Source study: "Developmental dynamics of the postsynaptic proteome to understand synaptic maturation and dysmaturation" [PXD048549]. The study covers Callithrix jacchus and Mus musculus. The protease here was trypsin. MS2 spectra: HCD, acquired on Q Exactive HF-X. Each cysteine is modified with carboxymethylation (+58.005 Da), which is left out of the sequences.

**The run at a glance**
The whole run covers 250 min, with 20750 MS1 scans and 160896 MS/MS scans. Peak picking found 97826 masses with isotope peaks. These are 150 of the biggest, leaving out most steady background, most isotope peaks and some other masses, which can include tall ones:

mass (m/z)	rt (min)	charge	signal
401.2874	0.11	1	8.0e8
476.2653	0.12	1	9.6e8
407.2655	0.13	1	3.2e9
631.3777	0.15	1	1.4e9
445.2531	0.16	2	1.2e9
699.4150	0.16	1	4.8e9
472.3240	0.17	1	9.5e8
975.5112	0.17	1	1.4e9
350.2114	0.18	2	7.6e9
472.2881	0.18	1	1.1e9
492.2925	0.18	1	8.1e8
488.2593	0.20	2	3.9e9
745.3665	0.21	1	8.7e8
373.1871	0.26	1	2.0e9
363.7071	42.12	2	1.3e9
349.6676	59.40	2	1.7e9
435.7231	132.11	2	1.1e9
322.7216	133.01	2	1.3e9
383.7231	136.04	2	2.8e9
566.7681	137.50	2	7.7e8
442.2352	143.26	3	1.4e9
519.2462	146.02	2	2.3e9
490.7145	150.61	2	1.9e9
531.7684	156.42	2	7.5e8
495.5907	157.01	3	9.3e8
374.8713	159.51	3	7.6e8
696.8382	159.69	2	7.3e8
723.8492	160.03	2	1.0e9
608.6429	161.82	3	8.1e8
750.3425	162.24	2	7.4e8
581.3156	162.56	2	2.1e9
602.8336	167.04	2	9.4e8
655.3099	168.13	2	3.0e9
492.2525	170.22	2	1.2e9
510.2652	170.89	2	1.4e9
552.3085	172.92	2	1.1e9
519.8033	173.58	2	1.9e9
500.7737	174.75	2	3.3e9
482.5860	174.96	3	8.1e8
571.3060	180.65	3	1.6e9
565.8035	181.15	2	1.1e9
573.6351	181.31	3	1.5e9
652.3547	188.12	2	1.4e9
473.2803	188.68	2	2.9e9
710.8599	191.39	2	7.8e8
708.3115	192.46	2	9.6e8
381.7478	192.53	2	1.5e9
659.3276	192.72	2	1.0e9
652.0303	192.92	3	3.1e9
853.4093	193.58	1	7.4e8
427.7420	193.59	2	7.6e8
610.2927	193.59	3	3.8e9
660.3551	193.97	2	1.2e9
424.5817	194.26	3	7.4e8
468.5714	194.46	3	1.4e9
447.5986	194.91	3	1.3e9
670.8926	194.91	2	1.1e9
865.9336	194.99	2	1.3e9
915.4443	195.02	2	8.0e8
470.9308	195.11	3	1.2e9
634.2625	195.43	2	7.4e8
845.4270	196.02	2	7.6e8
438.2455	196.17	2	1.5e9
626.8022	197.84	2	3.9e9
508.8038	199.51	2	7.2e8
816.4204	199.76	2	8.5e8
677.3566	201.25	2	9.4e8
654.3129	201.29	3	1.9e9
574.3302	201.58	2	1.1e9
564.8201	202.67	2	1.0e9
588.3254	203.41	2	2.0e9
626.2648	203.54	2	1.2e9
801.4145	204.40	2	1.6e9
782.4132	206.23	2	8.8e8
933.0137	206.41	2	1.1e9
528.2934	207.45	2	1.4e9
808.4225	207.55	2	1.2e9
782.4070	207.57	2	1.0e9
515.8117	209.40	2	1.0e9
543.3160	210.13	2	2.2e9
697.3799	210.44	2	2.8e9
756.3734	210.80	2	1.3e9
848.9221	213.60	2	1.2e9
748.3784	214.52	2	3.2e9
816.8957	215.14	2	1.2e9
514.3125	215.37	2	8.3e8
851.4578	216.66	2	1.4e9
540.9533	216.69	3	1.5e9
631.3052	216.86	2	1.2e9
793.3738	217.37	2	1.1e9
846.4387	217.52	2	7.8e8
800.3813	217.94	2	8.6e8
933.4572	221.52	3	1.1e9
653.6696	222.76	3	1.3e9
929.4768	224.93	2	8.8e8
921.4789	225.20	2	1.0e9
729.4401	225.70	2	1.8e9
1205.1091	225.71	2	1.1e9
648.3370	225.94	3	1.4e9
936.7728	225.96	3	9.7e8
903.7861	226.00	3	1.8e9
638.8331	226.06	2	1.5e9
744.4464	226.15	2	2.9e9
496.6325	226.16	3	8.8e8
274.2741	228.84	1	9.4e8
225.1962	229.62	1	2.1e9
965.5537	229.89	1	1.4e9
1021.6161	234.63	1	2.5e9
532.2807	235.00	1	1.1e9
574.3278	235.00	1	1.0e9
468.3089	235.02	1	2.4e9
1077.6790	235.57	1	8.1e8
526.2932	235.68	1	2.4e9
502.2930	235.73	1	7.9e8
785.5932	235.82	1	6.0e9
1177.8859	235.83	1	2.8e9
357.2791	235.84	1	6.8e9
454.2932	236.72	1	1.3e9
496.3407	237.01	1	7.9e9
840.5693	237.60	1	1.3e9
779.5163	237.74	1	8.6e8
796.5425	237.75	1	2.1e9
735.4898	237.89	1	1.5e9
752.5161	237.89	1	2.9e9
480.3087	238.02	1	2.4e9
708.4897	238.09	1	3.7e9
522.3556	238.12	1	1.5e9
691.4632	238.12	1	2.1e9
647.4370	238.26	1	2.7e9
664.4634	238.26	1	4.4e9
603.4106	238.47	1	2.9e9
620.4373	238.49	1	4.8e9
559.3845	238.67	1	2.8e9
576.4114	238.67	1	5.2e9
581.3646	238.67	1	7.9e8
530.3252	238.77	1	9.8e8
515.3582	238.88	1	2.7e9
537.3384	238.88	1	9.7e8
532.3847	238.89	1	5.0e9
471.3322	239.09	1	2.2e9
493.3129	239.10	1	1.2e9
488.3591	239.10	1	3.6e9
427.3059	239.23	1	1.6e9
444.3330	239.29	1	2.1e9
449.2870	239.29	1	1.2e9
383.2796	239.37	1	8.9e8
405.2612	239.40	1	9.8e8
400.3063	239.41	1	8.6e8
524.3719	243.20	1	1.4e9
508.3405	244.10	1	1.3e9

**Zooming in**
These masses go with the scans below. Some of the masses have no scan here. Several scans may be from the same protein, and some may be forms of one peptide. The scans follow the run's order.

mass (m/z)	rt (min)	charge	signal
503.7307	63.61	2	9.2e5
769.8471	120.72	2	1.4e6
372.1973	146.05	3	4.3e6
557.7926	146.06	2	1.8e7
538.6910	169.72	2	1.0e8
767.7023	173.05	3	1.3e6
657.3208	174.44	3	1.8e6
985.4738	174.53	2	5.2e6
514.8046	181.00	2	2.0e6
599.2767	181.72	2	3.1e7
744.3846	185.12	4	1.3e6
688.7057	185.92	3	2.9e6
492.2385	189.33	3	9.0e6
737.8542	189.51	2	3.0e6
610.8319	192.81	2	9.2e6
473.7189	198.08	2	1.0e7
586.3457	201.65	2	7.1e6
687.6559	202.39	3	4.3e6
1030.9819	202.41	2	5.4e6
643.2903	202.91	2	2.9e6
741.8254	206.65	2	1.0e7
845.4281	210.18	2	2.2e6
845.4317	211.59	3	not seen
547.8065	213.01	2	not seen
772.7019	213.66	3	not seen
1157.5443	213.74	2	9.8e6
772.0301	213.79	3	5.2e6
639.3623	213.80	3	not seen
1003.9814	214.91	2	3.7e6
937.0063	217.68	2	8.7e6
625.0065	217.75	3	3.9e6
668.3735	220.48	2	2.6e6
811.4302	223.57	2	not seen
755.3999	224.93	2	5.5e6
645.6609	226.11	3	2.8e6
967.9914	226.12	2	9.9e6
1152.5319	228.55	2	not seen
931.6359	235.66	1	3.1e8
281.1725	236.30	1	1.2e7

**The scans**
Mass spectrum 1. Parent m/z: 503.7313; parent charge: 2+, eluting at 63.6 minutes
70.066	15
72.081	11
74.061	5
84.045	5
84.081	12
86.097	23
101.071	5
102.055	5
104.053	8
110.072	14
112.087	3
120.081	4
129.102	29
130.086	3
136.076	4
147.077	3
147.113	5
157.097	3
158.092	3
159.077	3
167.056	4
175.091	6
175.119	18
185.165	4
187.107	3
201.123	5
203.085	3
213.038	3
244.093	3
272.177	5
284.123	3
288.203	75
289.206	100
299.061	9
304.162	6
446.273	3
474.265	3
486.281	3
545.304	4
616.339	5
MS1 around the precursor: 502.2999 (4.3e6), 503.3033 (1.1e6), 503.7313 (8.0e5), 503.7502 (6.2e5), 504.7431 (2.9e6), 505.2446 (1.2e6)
Sequence: MAELEEER (0.90)
Protein: Myosin heavy chain 14 (MYH14, A0A2R8M2K5)
Ion assignments: [(84.045, "imm. E-H2O"), (86.097, "imm. L/I"), (102.055, "imm. E"), (104.053, "imm. M"), (112.087, "imm. R-NH3"), (158.092, "y1-NH3"), (175.091, "a2"), (175.119, "y1"), (203.085, "b2"), (304.162, "y2")]

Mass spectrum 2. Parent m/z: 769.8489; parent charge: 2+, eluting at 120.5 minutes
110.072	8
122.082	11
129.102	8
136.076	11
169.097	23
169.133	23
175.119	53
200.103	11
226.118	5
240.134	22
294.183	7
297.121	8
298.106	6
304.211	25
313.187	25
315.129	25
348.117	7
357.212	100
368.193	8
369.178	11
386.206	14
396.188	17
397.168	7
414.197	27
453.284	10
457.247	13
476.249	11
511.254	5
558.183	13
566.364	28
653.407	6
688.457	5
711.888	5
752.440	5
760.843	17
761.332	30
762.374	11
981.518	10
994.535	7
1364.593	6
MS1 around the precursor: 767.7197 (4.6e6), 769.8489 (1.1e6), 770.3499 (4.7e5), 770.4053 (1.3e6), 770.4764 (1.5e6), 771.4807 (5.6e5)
Sequence: unknown

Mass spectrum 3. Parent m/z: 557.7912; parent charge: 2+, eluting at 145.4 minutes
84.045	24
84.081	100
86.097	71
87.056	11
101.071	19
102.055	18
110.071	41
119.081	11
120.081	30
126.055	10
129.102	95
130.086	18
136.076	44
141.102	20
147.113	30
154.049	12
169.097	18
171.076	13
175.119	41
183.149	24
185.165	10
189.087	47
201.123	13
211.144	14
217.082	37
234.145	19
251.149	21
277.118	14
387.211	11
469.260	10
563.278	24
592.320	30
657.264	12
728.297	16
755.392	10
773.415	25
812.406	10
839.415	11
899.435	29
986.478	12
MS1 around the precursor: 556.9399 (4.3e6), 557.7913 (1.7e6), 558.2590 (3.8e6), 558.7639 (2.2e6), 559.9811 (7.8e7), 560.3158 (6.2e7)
Sequence: KSSSSSLFGSK (0.95)
Protein: Contactin-5 (CNTN5, F6RPK6)
Ion assignments: [(84.081, "imm. K-NH3"), (86.097, "imm. L/I"), (120.081, "imm. F"), (129.102, "y1-H2O"), (130.086, "y1-NH3"), (147.113, "y1"), (234.145, "y2"), (986.478, "y10")]

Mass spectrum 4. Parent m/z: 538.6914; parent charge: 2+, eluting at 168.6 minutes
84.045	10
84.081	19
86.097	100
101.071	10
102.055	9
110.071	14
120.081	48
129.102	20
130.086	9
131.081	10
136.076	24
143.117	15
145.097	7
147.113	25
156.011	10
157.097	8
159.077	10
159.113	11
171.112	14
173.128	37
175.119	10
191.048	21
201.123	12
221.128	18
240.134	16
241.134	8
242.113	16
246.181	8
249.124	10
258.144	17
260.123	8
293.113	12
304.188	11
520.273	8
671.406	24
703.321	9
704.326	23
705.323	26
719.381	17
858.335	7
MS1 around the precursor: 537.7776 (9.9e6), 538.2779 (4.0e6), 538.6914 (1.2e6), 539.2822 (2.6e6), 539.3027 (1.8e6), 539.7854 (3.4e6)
Sequence: GCFECCIK (0.90)
Protein: Neuronal membrane glycoprotein M6-a (GPM6A, A0A8I3WUN1) (or a close relative)
Ion assignments: [(84.045, "imm. E-H2O"), (84.081, "imm. K-NH3"), (86.097, "imm. L/I"), (102.055, "imm. E"), (120.081, "imm. F"), (129.102, "y1-H2O"), (130.086, "y1-NH3"), (147.113, "y1"), (191.048, "a2"), (858.335, "y6")]

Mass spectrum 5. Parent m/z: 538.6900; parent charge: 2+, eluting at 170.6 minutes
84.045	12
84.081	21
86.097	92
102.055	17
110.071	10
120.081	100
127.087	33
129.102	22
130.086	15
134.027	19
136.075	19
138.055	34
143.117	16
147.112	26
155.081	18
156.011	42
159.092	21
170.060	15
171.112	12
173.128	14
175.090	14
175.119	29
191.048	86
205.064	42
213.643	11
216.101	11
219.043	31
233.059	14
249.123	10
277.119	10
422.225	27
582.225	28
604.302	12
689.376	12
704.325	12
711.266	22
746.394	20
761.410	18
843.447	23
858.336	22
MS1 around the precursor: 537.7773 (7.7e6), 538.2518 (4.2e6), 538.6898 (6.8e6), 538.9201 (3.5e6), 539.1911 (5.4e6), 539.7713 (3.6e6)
Sequence: GCFECCIK (0.99)
Protein: Neuronal membrane glycoprotein M6-a (GPM6A, A0A8I3WUN1) (or a close relative)
Ion assignments: [(84.045, "imm. E-H2O"), (84.081, "imm. K-NH3"), (86.097, "imm. L/I"), (102.055, "imm. E"), (120.081, "imm. F"), (129.102, "y1-H2O"), (130.086, "y1-NH3"), (147.112, "y1"), (191.048, "a2"), (219.043, "b2"), (249.123, "int. FE-CO"), (277.119, "int. FE"), (582.225, "y4"), (711.266, "y5"), (858.336, "y6")]

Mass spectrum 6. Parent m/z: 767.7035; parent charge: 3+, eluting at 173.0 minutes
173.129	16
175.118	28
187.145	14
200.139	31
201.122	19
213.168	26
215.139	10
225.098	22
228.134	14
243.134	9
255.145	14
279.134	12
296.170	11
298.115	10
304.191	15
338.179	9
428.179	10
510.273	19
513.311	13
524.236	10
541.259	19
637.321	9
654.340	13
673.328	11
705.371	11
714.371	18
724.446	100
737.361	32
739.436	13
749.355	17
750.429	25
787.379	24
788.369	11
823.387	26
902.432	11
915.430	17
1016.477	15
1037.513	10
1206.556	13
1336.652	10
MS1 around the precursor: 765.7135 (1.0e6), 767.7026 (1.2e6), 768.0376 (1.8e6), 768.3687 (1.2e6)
Sequence: N[+0.9840]TQNFKPAPATNTQNYATYR (0.50); else NTQN[+0.9840]FKPAPATNTQNYATYR (0.35)
Localization is not certain.
Protein: Glutamate receptor (GRIA3, U3F8B2)
Ion assignments under the best match: [(175.118, "y1"), (338.179, "y2"), (673.328, "y5"), (749.355, "b14-NH3++"), (787.379, "y6"), (902.432, "b8"), (915.430, "y7"), (1016.477, "y8")]

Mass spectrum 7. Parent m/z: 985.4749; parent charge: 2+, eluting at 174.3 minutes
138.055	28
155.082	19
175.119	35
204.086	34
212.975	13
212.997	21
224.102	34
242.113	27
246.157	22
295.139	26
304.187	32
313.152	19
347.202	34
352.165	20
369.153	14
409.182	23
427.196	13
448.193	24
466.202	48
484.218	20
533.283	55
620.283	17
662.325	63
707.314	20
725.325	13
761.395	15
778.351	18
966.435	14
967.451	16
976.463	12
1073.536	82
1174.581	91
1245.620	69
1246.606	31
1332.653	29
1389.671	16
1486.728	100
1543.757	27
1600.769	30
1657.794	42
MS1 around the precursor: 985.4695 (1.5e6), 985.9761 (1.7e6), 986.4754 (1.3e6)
Sequence: GPSAGGGPGSATSPQVEWTAR (0.99)
Protein: Myosin heavy chain 14 (MYH14, A0A2R8M2K5)
Ion assignments: [(155.082, "b2"), (175.119, "y1"), (224.102, "b3-H2O"), (242.113, "b3"), (246.157, "y2"), (295.139, "b4-H2O"), (313.152, "b4"), (347.202, "y3"), (352.165, "b5-H2O"), (409.182, "b6-H2O"), (427.196, "b6"), (466.202, "b7-H2O"), (484.218, "b7"), (533.283, "y4"), (620.283, "b9-H2O"), (662.325, "y5"), (707.314, "b10-H2O"), (725.325, "b10"), (761.395, "y6"), (778.351, "b11-H2O"), (966.435, "b13-H2O"), (976.463, "prec-H2O++"), (1073.536, "y9"), (1174.581, "y10"), (1245.620, "y11"), (1332.653, "y12"), (1389.671, "y13"), (1486.728, "y14"), (1543.757, "y15"), (1600.769, "y16"), (1657.794, "y17")]

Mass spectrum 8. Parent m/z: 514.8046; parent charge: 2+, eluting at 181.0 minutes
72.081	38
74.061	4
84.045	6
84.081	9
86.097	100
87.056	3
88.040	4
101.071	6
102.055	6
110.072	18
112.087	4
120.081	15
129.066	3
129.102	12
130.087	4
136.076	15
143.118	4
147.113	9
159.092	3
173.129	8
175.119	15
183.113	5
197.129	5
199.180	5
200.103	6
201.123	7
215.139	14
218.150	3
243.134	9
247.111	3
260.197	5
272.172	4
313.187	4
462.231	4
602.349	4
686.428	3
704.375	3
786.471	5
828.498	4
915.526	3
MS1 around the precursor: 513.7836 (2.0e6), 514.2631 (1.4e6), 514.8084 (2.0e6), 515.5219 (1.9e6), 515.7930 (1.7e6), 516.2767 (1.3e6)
Sequence: LEAQLVDLK (0.60)
Protein: Golgi-associated PDZ and coiled-coil motif-containing protein (GOPC, F6T1B3), if the peptide is right
Ion assignments: [(72.081, "imm. V"), (84.045, "imm. E-H2O"), (84.081, "imm. K-NH3"), (86.097, "imm. L/I"), (88.040, "imm. D"), (101.071, "imm. Q"), (102.055, "imm. E"), (129.102, "y1-H2O"), (130.087, "y1-NH3"), (147.113, "y1"), (200.103, "int. AQ"), (215.139, "a2"), (243.134, "b2"), (260.197, "y2"), (313.187, "int. AQL"), (786.471, "y7")]

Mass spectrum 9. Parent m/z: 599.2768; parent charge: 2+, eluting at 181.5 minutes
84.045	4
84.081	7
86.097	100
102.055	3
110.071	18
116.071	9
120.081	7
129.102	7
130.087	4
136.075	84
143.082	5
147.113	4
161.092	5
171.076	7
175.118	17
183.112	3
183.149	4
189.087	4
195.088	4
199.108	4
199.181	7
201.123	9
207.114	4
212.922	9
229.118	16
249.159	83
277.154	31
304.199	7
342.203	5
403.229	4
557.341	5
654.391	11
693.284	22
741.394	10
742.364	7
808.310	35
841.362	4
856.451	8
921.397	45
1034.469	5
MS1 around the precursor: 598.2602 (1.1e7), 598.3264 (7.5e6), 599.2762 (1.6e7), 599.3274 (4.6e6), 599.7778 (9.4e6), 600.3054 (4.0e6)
Sequence: YLIDCEVER (0.99)
Protein: Glutamate receptor (GRIA3, U3F8B2)
Ion assignments: [(84.045, "imm. E-H2O"), (86.097, "imm. L/I"), (102.055, "imm. E"), (136.075, "imm. Y"), (175.118, "y1"), (249.159, "a2"), (277.154, "b2"), (403.229, "y3"), (693.284, "y5"), (808.310, "y6"), (921.397, "y7")]
Probably mixed in: LDIDSPPITAR, charge 2, m/z 599.33; its peaks: b2 229.118, b3 342.203, y5 557.341, y6 654.391, y8 856.451

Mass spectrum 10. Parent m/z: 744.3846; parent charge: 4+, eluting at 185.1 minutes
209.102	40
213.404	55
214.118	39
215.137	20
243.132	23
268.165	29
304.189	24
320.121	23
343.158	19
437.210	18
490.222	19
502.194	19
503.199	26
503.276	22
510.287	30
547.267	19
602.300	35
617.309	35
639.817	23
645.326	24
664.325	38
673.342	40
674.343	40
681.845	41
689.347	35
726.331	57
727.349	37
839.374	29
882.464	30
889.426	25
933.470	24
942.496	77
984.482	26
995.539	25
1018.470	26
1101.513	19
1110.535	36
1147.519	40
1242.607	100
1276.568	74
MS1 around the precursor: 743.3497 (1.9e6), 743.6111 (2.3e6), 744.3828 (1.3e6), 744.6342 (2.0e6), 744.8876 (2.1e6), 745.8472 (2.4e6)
Sequence: HALDAHQHSIPAVLEIPSKEHPYDAAK (0.90)
Protein: V-type proton ATPase subunit F (ATP6V1F, A0A2R8MRP9)
Ion assignments: [(209.102, "b2"), (268.165, "int. PAV"), (437.210, "b4"), (490.222, "b9-H2O++"), (510.287, "int. PAVLE"), (639.817, "b12++"), (664.325, "y6"), (689.347, "b13++"), (1110.535, "b10"), (1242.607, "y11")]

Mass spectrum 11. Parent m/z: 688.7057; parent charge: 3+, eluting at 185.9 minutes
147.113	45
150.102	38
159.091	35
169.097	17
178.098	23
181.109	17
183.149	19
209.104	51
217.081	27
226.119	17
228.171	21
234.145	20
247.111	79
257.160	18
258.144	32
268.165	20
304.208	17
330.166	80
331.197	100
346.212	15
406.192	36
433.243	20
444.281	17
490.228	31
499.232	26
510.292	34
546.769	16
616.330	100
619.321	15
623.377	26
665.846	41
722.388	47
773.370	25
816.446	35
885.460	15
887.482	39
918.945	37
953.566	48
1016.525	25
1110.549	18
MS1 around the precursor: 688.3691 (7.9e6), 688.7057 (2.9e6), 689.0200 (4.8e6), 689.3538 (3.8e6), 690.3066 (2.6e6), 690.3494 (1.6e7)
Sequence: HALDAHQHSIPAVLEIPSK selected as M+1 (0.90)
Protein: V-type proton ATPase subunit F (ATP6V1F, A0A2R8MRP9)
Ion assignments: [(147.113, "y1"), (181.109, "a2"), (209.104, "b2"), (234.145, "y2"), (268.165, "int. PAV"), (331.197, "y3"), (444.281, "y4"), (490.228, "b9-H2O++"), (499.232, "b9++"), (510.292, "int. PAVLE"), (546.769, "b10-H2O++"), (623.377, "int. PAVLEI"), (773.370, "b7"), (953.566, "y9"), (1110.549, "b10")]

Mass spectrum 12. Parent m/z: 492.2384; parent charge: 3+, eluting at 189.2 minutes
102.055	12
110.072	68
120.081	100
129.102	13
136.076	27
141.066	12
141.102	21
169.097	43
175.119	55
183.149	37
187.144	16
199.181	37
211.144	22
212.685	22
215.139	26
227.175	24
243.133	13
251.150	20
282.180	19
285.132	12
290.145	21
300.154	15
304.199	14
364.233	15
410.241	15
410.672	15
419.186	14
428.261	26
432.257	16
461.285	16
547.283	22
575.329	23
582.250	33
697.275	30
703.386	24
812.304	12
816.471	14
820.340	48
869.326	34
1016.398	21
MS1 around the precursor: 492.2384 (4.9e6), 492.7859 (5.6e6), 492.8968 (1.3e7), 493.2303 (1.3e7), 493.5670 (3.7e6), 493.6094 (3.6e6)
Sequence: ADLLLEPCSHYR (0.90)
Protein: Myosin heavy chain 14 (MYH14, A0A2R8M2K5)
Ion assignments: [(102.055, "imm. E"), (110.072, "imm. H"), (136.076, "imm. Y"), (175.119, "y1"), (300.154, "b3"), (410.672, "y6++"), (820.340, "y6")]

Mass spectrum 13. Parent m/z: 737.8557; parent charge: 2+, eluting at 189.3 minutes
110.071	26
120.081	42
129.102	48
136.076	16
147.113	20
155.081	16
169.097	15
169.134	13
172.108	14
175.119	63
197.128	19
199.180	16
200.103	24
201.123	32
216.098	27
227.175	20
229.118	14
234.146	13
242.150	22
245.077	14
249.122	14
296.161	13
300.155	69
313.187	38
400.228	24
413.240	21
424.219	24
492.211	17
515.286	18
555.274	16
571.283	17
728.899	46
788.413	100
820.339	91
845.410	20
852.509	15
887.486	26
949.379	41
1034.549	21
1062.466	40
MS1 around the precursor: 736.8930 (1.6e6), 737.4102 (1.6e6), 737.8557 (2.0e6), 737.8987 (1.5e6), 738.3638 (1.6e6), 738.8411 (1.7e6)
Same neutral mass as scan 12, at another charge and at about the same time. The peaks in common include scan 12's b3, y1 and y6.
Sequence: ADLLLEPCSHYR (0.90)
Protein: Myosin heavy chain 14 (MYH14, A0A2R8M2K5)
Ion assignments: [(110.071, "imm. H"), (136.076, "imm. Y"), (175.119, "y1"), (300.155, "b3"), (413.240, "b4"), (820.339, "y6"), (949.379, "y7"), (1062.466, "y8")]

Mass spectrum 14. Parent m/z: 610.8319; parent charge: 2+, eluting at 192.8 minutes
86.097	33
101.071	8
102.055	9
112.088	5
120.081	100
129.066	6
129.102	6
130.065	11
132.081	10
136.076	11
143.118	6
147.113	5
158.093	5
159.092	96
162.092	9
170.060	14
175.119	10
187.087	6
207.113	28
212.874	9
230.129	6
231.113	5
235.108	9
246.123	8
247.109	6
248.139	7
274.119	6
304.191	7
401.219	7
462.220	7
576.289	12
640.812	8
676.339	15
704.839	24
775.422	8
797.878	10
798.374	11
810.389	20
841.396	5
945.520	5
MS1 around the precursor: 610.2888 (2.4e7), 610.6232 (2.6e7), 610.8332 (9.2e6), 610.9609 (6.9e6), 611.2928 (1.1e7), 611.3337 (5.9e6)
Sequence: QFGIVTIGEEK (0.99)
Protein: Neuronal membrane glycoprotein M6-a (GPM6A, A0A8I3WUN1)
Ion assignments: [(86.097, "imm. L/I"), (101.071, "a1"), (102.055, "imm. E"), (120.081, "imm. F"), (129.102, "y1-H2O"), (147.113, "y1"), (248.139, "a2"), (462.220, "y4"), (775.422, "y7"), (945.520, "b9")]

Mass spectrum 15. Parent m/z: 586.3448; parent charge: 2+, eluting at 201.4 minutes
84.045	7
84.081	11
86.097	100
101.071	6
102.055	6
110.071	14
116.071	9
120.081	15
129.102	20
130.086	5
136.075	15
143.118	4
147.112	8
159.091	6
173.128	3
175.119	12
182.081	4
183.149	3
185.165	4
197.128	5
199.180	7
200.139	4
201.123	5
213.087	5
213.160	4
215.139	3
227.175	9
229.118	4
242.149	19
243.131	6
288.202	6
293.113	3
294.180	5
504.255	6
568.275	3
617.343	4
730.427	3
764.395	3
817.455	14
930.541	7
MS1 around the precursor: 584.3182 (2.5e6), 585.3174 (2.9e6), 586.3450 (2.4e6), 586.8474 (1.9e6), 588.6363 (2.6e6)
Sequence: GAILSLLGHYK (0.99)
Protein: Glutamate receptor (GRIA3, U3F8B2)
Ion assignments: [(84.081, "imm. K-NH3"), (86.097, "imm. L/I"), (101.071, "a2"), (110.071, "imm. H"), (129.102, "y1-H2O"), (130.086, "y1-NH3"), (136.075, "imm. Y"), (147.112, "y1"), (173.128, "int. LS-CO"), (199.180, "int. IL-CO"), (201.123, "int. LS"), (227.175, "int. IL"), (242.149, "b3"), (504.255, "y4"), (617.343, "y5"), (730.427, "y6"), (817.455, "y7"), (930.541, "y8")]

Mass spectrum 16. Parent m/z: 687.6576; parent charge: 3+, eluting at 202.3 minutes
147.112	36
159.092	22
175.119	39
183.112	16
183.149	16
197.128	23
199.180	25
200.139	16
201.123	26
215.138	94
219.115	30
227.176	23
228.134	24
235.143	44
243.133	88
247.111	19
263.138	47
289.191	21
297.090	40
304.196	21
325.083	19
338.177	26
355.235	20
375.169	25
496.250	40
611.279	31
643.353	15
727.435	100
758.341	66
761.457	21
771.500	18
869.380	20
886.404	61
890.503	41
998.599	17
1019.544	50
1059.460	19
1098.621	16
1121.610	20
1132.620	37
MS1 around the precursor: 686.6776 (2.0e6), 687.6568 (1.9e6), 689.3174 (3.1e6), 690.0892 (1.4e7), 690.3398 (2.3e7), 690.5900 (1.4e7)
Sequence: M[+15.9949]VQVQGMTGNIQFDTYGR (0.90)
Protein: Glutamate receptor (GRIA3, U3F8B2)
Ion assignments: [(175.119, "y1"), (183.112, "b2-CH4SO"), (219.115, "a2"), (247.111, "b2"), (375.169, "b3"), (496.250, "y4"), (611.279, "y5"), (758.341, "y6"), (869.380, "y7-NH3"), (886.404, "y7")]

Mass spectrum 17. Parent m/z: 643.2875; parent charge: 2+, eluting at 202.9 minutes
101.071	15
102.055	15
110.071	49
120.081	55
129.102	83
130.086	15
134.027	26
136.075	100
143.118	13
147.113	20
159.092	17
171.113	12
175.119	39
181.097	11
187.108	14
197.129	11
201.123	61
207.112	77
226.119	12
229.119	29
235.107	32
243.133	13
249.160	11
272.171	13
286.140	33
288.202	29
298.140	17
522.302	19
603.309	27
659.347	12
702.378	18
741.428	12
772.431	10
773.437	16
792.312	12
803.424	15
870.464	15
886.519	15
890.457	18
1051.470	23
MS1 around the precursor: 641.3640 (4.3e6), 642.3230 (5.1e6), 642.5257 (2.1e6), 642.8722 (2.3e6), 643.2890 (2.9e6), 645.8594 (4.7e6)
Sequence: SFCSTVADEIR (0.99)
Protein: Glutamate receptor ionotropic, kainate 3 (Grik3, B1AS29, Mus musculus)
Ion assignments: [(102.055, "imm. E"), (120.081, "imm. F"), (175.119, "y1"), (207.112, "a2"), (235.107, "b2"), (286.140, "int. VAD"), (288.202, "y2"), (603.309, "y5"), (702.378, "y6"), (803.424, "y7"), (890.457, "y8"), (1051.470, "y9")]

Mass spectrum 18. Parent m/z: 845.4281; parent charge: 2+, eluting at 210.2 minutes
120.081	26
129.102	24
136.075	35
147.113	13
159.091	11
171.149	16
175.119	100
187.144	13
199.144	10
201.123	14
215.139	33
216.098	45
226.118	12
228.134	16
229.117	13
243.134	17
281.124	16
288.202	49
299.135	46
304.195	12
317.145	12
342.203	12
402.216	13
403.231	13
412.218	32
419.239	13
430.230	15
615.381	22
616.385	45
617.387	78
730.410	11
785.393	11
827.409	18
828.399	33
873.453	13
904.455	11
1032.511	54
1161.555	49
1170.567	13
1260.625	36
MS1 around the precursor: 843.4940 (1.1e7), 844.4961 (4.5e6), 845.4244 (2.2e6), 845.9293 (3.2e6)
Sequence: NTTLVEGANLCLDLR (0.99)
Protein: Neuronal membrane glycoprotein M6-a (GPM6A, A0A8I3WUN1)
Ion assignments: [(175.119, "y1"), (187.144, "int. TL-CO"), (201.123, "int. VE-CO"), (215.139, "int. TL"), (216.098, "b2"), (228.134, "int. NL"), (229.117, "int. VE"), (288.202, "y2"), (299.135, "b3-H2O"), (317.145, "b3"), (342.203, "int. LVE"), (403.231, "y3"), (412.218, "b4-H2O"), (430.230, "b4"), (904.455, "y7"), (1032.511, "y9"), (1161.555, "y10"), (1260.625, "y11")]

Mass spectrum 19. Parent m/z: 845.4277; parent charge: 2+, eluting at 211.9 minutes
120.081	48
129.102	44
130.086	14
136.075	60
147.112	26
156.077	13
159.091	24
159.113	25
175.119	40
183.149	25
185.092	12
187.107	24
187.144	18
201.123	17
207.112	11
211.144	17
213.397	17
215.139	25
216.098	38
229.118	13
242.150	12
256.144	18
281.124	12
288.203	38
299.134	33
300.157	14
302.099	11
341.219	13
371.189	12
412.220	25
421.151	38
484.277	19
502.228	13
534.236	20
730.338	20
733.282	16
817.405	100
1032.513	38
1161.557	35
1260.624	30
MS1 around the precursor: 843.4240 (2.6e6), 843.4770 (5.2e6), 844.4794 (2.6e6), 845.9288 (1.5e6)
The same precursor as scan 18, but 2 min later. Shared peaks include scan 18's b2, y1, y2, y9, y10 and y11.
Sequence: NTTLVEGANLCLDLR (0.90)
Protein: Neuronal membrane glycoprotein M6-a (GPM6A, A0A8I3WUN1)
Ion assignments: [(175.119, "y1"), (216.098, "b2"), (288.203, "y2"), (299.134, "b3-H2O"), (412.220, "b4-H2O"), (1032.513, "y9"), (1161.557, "y10"), (1260.624, "y11")]

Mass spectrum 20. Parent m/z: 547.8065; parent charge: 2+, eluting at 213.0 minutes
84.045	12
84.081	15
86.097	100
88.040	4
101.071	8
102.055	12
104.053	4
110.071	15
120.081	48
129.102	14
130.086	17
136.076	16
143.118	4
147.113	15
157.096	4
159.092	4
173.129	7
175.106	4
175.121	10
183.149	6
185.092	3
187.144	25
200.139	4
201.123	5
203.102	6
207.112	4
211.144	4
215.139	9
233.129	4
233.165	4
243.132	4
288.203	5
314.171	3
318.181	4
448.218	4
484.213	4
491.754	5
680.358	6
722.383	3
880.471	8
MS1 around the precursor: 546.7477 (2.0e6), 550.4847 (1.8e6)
Sequence: no confident match

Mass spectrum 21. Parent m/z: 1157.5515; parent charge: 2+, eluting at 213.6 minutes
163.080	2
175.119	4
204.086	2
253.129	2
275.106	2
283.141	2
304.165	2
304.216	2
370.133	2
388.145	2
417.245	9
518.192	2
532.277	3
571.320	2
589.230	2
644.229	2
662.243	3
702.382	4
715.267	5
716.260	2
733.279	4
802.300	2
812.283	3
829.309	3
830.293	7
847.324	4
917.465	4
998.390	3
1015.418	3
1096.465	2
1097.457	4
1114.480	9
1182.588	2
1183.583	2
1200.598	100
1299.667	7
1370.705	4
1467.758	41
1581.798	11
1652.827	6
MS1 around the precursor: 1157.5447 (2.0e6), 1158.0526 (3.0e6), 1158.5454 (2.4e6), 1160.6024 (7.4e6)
Sequence: GSAGDCLANPAVPWSQGIDIER (0.90)
Protein: Glutamate receptor (GRIA3, U3F8B2)
Ion assignments: [(175.119, "y1"), (275.106, "int. CL"), (283.141, "int. ANP"), (370.133, "b5-H2O"), (388.145, "b5"), (417.245, "y3"), (532.277, "y4"), (644.229, "b7-H2O"), (662.243, "b7"), (702.382, "y6"), (715.267, "b8-H2O"), (733.279, "b8"), (829.309, "b9-H2O"), (830.293, "b9-NH3"), (847.324, "b9"), (917.465, "y8"), (998.390, "b11-NH3"), (1015.418, "b11"), (1096.465, "b12-H2O"), (1097.457, "b12-NH3"), (1114.480, "b12"), (1182.588, "y10-H2O"), (1183.583, "y10-H2O M+1"), (1200.598, "y10"), (1299.667, "y11"), (1370.705, "y12"), (1467.758, "y13"), (1581.798, "y14"), (1652.827, "y15")]

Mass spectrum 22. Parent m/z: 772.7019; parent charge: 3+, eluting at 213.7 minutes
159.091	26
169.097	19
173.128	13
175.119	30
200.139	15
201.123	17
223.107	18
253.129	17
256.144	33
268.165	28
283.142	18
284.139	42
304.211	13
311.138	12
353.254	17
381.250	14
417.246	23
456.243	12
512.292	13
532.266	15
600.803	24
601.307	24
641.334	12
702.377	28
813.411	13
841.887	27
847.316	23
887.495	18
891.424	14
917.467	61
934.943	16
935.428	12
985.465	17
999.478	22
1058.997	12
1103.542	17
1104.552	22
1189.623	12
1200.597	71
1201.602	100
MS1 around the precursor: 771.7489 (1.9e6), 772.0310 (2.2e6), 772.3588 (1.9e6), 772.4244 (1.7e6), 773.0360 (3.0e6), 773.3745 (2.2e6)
Sequence: GSAGDCLANPAVPWSQGIDIER selected as M+2 (0.90)
Protein: Glutamate receptor (GRIA3, U3F8B2)
Ion assignments: [(159.091, "imm. W"), (175.119, "y1"), (268.165, "int. PAV"), (417.246, "y3"), (532.266, "y4"), (600.803, "y10++"), (601.307, "y10++ M+1"), (641.334, "y11-H2O++"), (702.377, "y6"), (813.411, "y7-NH3"), (847.316, "b9"), (917.467, "y8"), (1103.542, "y9"), (1104.552, "y9 M+1"), (1200.597, "y10"), (1201.602, "y10 M+1")]

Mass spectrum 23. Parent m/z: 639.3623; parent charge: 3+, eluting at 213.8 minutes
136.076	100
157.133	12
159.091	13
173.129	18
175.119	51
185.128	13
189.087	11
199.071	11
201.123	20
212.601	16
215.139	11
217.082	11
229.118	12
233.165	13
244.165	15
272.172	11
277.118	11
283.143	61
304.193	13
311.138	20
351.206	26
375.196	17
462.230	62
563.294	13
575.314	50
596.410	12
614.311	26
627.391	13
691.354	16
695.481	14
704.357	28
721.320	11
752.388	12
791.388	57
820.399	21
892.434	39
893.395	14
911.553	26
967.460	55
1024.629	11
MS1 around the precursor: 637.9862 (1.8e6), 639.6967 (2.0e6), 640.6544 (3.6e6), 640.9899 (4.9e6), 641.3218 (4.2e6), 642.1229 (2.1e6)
Sequence: KLLLQVESLTSELSAER (0.99)
Protein: Myosin heavy chain 14 (MYH14, A0A2R8M2K5)
Ion assignments: [(175.119, "y1"), (375.196, "y3"), (462.230, "y4"), (575.314, "y5"), (596.410, "b5"), (695.481, "b6"), (704.357, "y6"), (791.388, "y7"), (892.434, "y8"), (911.553, "b8"), (1024.629, "b9")]

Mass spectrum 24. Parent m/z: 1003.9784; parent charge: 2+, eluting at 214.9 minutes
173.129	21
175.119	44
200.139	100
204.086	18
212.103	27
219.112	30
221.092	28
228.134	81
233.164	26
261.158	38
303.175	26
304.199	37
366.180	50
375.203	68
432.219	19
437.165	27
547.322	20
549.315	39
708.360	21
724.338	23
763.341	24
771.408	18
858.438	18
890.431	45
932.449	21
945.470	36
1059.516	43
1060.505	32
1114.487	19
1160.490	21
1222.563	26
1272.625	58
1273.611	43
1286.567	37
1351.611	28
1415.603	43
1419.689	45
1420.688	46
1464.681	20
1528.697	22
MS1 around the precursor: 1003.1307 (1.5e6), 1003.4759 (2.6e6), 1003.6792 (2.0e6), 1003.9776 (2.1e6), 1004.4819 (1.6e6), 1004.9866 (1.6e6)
Sequence: FAFLLESTM[+15.9949]NEYIEQR (0.99)
Protein: Glutamate receptor (GRIA3, U3F8B2) (or a close relative)
Ion assignments: [(175.119, "y1"), (219.112, "b2"), (303.175, "y2"), (366.180, "b3"), (432.219, "y3"), (708.360, "y5"), (1222.563, "y10-CH4SO"), (1286.567, "y10"), (1351.611, "y11-CH4SO"), (1415.603, "y11"), (1528.697, "y12")]

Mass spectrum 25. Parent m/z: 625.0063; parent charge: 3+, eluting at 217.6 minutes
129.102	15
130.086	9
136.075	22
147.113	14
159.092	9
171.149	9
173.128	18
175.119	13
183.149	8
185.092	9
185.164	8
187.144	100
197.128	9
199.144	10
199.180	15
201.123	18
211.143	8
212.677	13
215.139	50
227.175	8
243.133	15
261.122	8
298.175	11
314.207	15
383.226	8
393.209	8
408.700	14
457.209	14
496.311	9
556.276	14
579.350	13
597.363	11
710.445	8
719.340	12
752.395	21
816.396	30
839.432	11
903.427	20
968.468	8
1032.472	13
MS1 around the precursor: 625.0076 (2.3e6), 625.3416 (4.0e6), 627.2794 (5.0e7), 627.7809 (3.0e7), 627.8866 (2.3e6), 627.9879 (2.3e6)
Sequence: TIVVTTILESPYVM[+15.9949]YK (0.99)
Protein: Glutamate receptor (GRIA3, U3F8B2)
Ion assignments: [(129.102, "y1-H2O"), (130.086, "y1-NH3"), (136.075, "imm. Y"), (147.113, "y1"), (171.149, "int. VV-CO"), (173.128, "int. VT-CO"), (185.092, "int. SP"), (187.144, "a2"), (197.128, "b2-H2O"), (199.144, "int. VV"), (199.180, "int. IL-CO"), (201.123, "int. VT"), (215.139, "b2"), (227.175, "int. IL"), (243.133, "int. LE"), (261.122, "int. PY"), (314.207, "b3"), (408.700, "y6++"), (457.209, "y3"), (496.311, "b5-H2O"), (556.276, "y4"), (597.363, "b6-H2O"), (710.445, "b7-H2O"), (719.340, "y5"), (752.395, "y6-CH4SO"), (816.396, "y6"), (839.432, "y7-CH4SO"), (903.427, "y7"), (968.468, "y8-CH4SO"), (1032.472, "y8")]

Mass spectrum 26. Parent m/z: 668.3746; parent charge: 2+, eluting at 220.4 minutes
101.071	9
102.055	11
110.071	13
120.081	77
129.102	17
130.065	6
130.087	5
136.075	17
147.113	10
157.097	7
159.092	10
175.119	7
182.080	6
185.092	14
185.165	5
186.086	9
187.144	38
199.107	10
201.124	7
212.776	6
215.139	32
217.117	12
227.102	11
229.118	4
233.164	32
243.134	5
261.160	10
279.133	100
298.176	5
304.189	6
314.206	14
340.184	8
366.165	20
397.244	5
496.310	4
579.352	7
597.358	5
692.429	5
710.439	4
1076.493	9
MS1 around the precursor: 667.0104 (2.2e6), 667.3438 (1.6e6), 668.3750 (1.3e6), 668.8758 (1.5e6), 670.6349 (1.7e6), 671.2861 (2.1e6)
Compared with scan 25, the neutral mass is about 537.26 Da lighter. Recurring here: that scan's b2 and b3. Moved by the same mass: scan 25's y5 to 182.080 (y1 here), y6 to 279.133 (y2 here), y7 to 366.165 (y3 here).
Sequence: TIVVTTILESPY (0.85)
Protein: Glutamate receptor (GRIA3, U3F8B2)
Ion assignments: [(102.055, "imm. E"), (136.075, "imm. Y"), (157.097, "int. SP-CO"), (182.080, "y1"), (185.092, "int. SP"), (187.144, "a2"), (201.124, "int. VT"), (215.139, "b2"), (243.134, "int. LE"), (279.133, "y2"), (314.206, "b3"), (366.165, "y3"), (496.310, "b5-H2O"), (597.358, "b6-H2O"), (710.439, "b7-H2O")]

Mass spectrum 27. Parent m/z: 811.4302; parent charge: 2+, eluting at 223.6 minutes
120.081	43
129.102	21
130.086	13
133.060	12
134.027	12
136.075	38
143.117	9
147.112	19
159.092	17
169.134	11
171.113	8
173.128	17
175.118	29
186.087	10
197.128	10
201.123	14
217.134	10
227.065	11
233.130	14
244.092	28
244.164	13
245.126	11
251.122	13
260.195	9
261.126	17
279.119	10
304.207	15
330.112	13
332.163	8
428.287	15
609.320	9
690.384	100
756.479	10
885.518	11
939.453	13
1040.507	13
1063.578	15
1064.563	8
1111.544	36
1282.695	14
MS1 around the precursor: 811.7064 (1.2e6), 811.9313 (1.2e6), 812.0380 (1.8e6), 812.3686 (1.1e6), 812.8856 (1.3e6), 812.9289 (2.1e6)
Sequence: M[+15.9949]LANLGFTDILLER (0.35); else VIQAM[+15.9949]NHRNNAIPK (0.20)
The fragments do not clearly separate these candidates.
Protein: Glutamate receptor (GRIA3, U3F8B2), if the peptide is right
Ion assignments under the best match: [(120.081, "imm. F"), (175.118, "y1"), (197.128, "b2-CH4SO"), (233.130, "a2"), (261.126, "b2"), (332.163, "b3"), (1063.578, "y9")]

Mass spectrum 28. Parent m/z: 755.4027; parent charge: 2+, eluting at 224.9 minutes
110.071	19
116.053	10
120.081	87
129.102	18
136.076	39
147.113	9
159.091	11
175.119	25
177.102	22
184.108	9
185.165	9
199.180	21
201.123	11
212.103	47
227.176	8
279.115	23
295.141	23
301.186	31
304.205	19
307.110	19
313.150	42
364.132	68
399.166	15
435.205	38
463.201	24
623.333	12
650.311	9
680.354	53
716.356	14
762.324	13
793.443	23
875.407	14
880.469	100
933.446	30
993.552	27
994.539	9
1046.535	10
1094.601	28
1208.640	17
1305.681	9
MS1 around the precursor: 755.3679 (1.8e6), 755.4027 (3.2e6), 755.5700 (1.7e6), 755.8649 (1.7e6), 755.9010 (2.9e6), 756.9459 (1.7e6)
Sequence: GFPNTISIGGLFMR (0.99)
Protein: Glutamate receptor (GRIA3, U3F8B2)
Ion assignments: [(120.081, "imm. F"), (175.119, "y1"), (177.102, "a2"), (184.108, "int. PN-CO"), (201.123, "int. IS"), (212.103, "int. PN"), (279.115, "int. FM"), (295.141, "int. PNT-H2O"), (313.150, "int. PNT"), (399.166, "b4-NH3"), (623.333, "y5"), (680.354, "y6"), (793.443, "y7"), (880.469, "y8"), (993.552, "y9"), (1094.601, "y10"), (1208.640, "y11")]

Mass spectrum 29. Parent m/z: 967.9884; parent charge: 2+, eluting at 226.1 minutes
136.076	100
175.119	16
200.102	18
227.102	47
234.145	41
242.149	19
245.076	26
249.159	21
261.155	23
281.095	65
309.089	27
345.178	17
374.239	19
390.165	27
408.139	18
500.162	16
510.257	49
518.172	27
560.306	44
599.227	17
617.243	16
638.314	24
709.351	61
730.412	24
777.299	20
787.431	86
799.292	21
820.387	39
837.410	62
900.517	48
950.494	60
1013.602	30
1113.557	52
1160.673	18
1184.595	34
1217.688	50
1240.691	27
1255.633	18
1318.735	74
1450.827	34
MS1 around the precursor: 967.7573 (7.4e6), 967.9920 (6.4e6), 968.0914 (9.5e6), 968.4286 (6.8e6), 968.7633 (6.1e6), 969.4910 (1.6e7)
Sequence: GDEDTVTGFLLGGIGELNK (0.99)
Protein: V-type proton ATPase subunit F (ATP6V1F, A0A2R8MRP9)
Ion assignments: [(261.155, "y2"), (374.239, "y3"), (500.162, "b5-H2O"), (518.172, "b5"), (560.306, "y5"), (599.227, "b6-H2O"), (617.243, "b6"), (730.412, "y7"), (787.431, "y8"), (900.517, "y9"), (1013.602, "y10"), (1160.673, "y11"), (1217.688, "y12"), (1318.735, "y13")]

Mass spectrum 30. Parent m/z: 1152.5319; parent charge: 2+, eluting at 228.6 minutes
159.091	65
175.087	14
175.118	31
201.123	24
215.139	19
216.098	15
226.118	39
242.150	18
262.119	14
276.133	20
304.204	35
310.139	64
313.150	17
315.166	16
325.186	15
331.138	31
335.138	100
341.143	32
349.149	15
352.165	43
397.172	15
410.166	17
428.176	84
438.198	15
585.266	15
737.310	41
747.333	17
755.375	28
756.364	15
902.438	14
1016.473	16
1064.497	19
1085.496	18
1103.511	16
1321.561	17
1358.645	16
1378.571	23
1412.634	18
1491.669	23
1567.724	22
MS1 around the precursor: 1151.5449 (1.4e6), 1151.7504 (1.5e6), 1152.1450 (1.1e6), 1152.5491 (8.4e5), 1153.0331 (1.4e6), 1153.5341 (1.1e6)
Sequence: DPQSPPDPPNEFGIFNSLWF (0.90)
Protein: Glutamate receptor (GRIA3, U3F8B2)
Ion assignments: [(159.091, "imm. W"), (310.139, "int. PPD"), (313.150, "a3"), (315.166, "int. NSL"), (331.138, "int. FNS-H2O"), (341.143, "b3"), (349.149, "int. FNS"), (352.165, "y2"), (397.172, "int. SPPD"), (410.166, "b4-H2O"), (428.176, "b4"), (438.198, "int. PPNE"), (585.266, "int. PPNEF"), (737.310, "b7"), (1321.561, "b12"), (1378.571, "b13"), (1491.669, "b14")]

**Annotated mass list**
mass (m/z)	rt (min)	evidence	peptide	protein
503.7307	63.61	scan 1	MAELEEER	MYH14
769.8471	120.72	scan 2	not assigned	-
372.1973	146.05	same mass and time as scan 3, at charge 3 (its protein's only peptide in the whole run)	KSSSSSLFGSK	CNTN5 (rests on one peptide)
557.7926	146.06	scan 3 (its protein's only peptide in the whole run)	KSSSSSLFGSK	CNTN5 (rests on one peptide)
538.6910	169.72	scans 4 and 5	GCFECCIK	GPM6A (or a close relative)
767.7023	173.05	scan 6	N[+0.9840]TQNFKPAPATNTQNYATYR (site uncertain)	GRIA3
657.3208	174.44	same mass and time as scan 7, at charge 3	GPSAGGGPGSATSPQVEWTAR	MYH14
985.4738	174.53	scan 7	GPSAGGGPGSATSPQVEWTAR	MYH14
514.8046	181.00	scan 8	LEAQLVDLK (uncertain)	GOPC, if the peptide is right
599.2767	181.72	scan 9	YLIDCEVER	GRIA3
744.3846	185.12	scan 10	HALDAHQHSIPAVLEIPSKEHPYDAAK	ATP6V1F
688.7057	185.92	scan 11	HALDAHQHSIPAVLEIPSK selected as M+1	ATP6V1F
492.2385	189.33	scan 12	ADLLLEPCSHYR	MYH14
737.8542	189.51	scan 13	ADLLLEPCSHYR	MYH14
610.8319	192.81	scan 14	QFGIVTIGEEK	GPM6A
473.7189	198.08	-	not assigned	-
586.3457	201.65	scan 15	GAILSLLGHYK	GRIA3
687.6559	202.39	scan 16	M[+15.9949]VQVQGMTGNIQFDTYGR	GRIA3
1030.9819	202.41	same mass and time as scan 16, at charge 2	M[+15.9949]VQVQGMTGNIQFDTYGR	GRIA3
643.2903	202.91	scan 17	SFCSTVADEIR	Grik3
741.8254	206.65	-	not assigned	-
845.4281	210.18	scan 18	NTTLVEGANLCLDLR	GPM6A
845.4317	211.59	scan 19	NTTLVEGANLCLDLR	GPM6A
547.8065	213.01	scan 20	not assigned	-
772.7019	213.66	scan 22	GSAGDCLANPAVPWSQGIDIER selected as M+2	GRIA3
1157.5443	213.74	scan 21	GSAGDCLANPAVPWSQGIDIER	GRIA3
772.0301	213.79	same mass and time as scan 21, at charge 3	GSAGDCLANPAVPWSQGIDIER	GRIA3
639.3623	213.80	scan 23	KLLLQVESLTSELSAER	MYH14
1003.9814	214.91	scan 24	FAFLLESTM[+15.9949]NEYIEQR	GRIA3 (or a close relative)
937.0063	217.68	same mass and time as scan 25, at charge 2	TIVVTTILESPYVM[+15.9949]YK	GRIA3
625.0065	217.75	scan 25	TIVVTTILESPYVM[+15.9949]YK	GRIA3
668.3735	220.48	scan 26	TIVVTTILESPY	GRIA3
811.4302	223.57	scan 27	M[+15.9949]LANLGFTDILLER (only a guess)	GRIA3, if the peptide is right
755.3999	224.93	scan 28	GFPNTISIGGLFMR	GRIA3
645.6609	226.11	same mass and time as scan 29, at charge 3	GDEDTVTGFLLGGIGELNK	ATP6V1F
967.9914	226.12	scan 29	GDEDTVTGFLLGGIGELNK	ATP6V1F
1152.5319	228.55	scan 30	DPQSPPDPPNEFGIFNSLWF	GRIA3
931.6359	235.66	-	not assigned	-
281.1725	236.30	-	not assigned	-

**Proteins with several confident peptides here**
- Scans 1, 7, 12, 13 and 23: 4 peptides of Myosin heavy chain 14 (MYH14, A0A2R8M2K5). These scans cover residues 33-53, 325-336, 940-947 and 1819-1835 of its 2036 residues.
- Scans 4, 5, 14, 18 and 19: 3 peptides of Neuronal membrane glycoprotein M6-a (GPM6A, A0A8I3WUN1). These scans cover residues 13-20 and 223-248 of its 337 residues. 1 of the peptides could also come from a close relative.
- Scans 6, 9, 15, 16, 21, 22, 24, 25, 26, 28 and 30: 10 peptides of Glutamate receptor (GRIA3, U3F8B2). These scans cover residues 29-42, 147-157, 217-225, 335-356, 360-377, 424-439, 592-611, 732-747 and 862-881 of its 894 residues. 1 of the peptides could also come from a close relative. Scan 27 may belong here too.
- Scans 10, 11 and 29: 3 peptides of V-type proton ATPase subunit F (ATP6V1F, A0A2R8MRP9). These scans cover residues 12-30 and 103-129 of its 146 residues.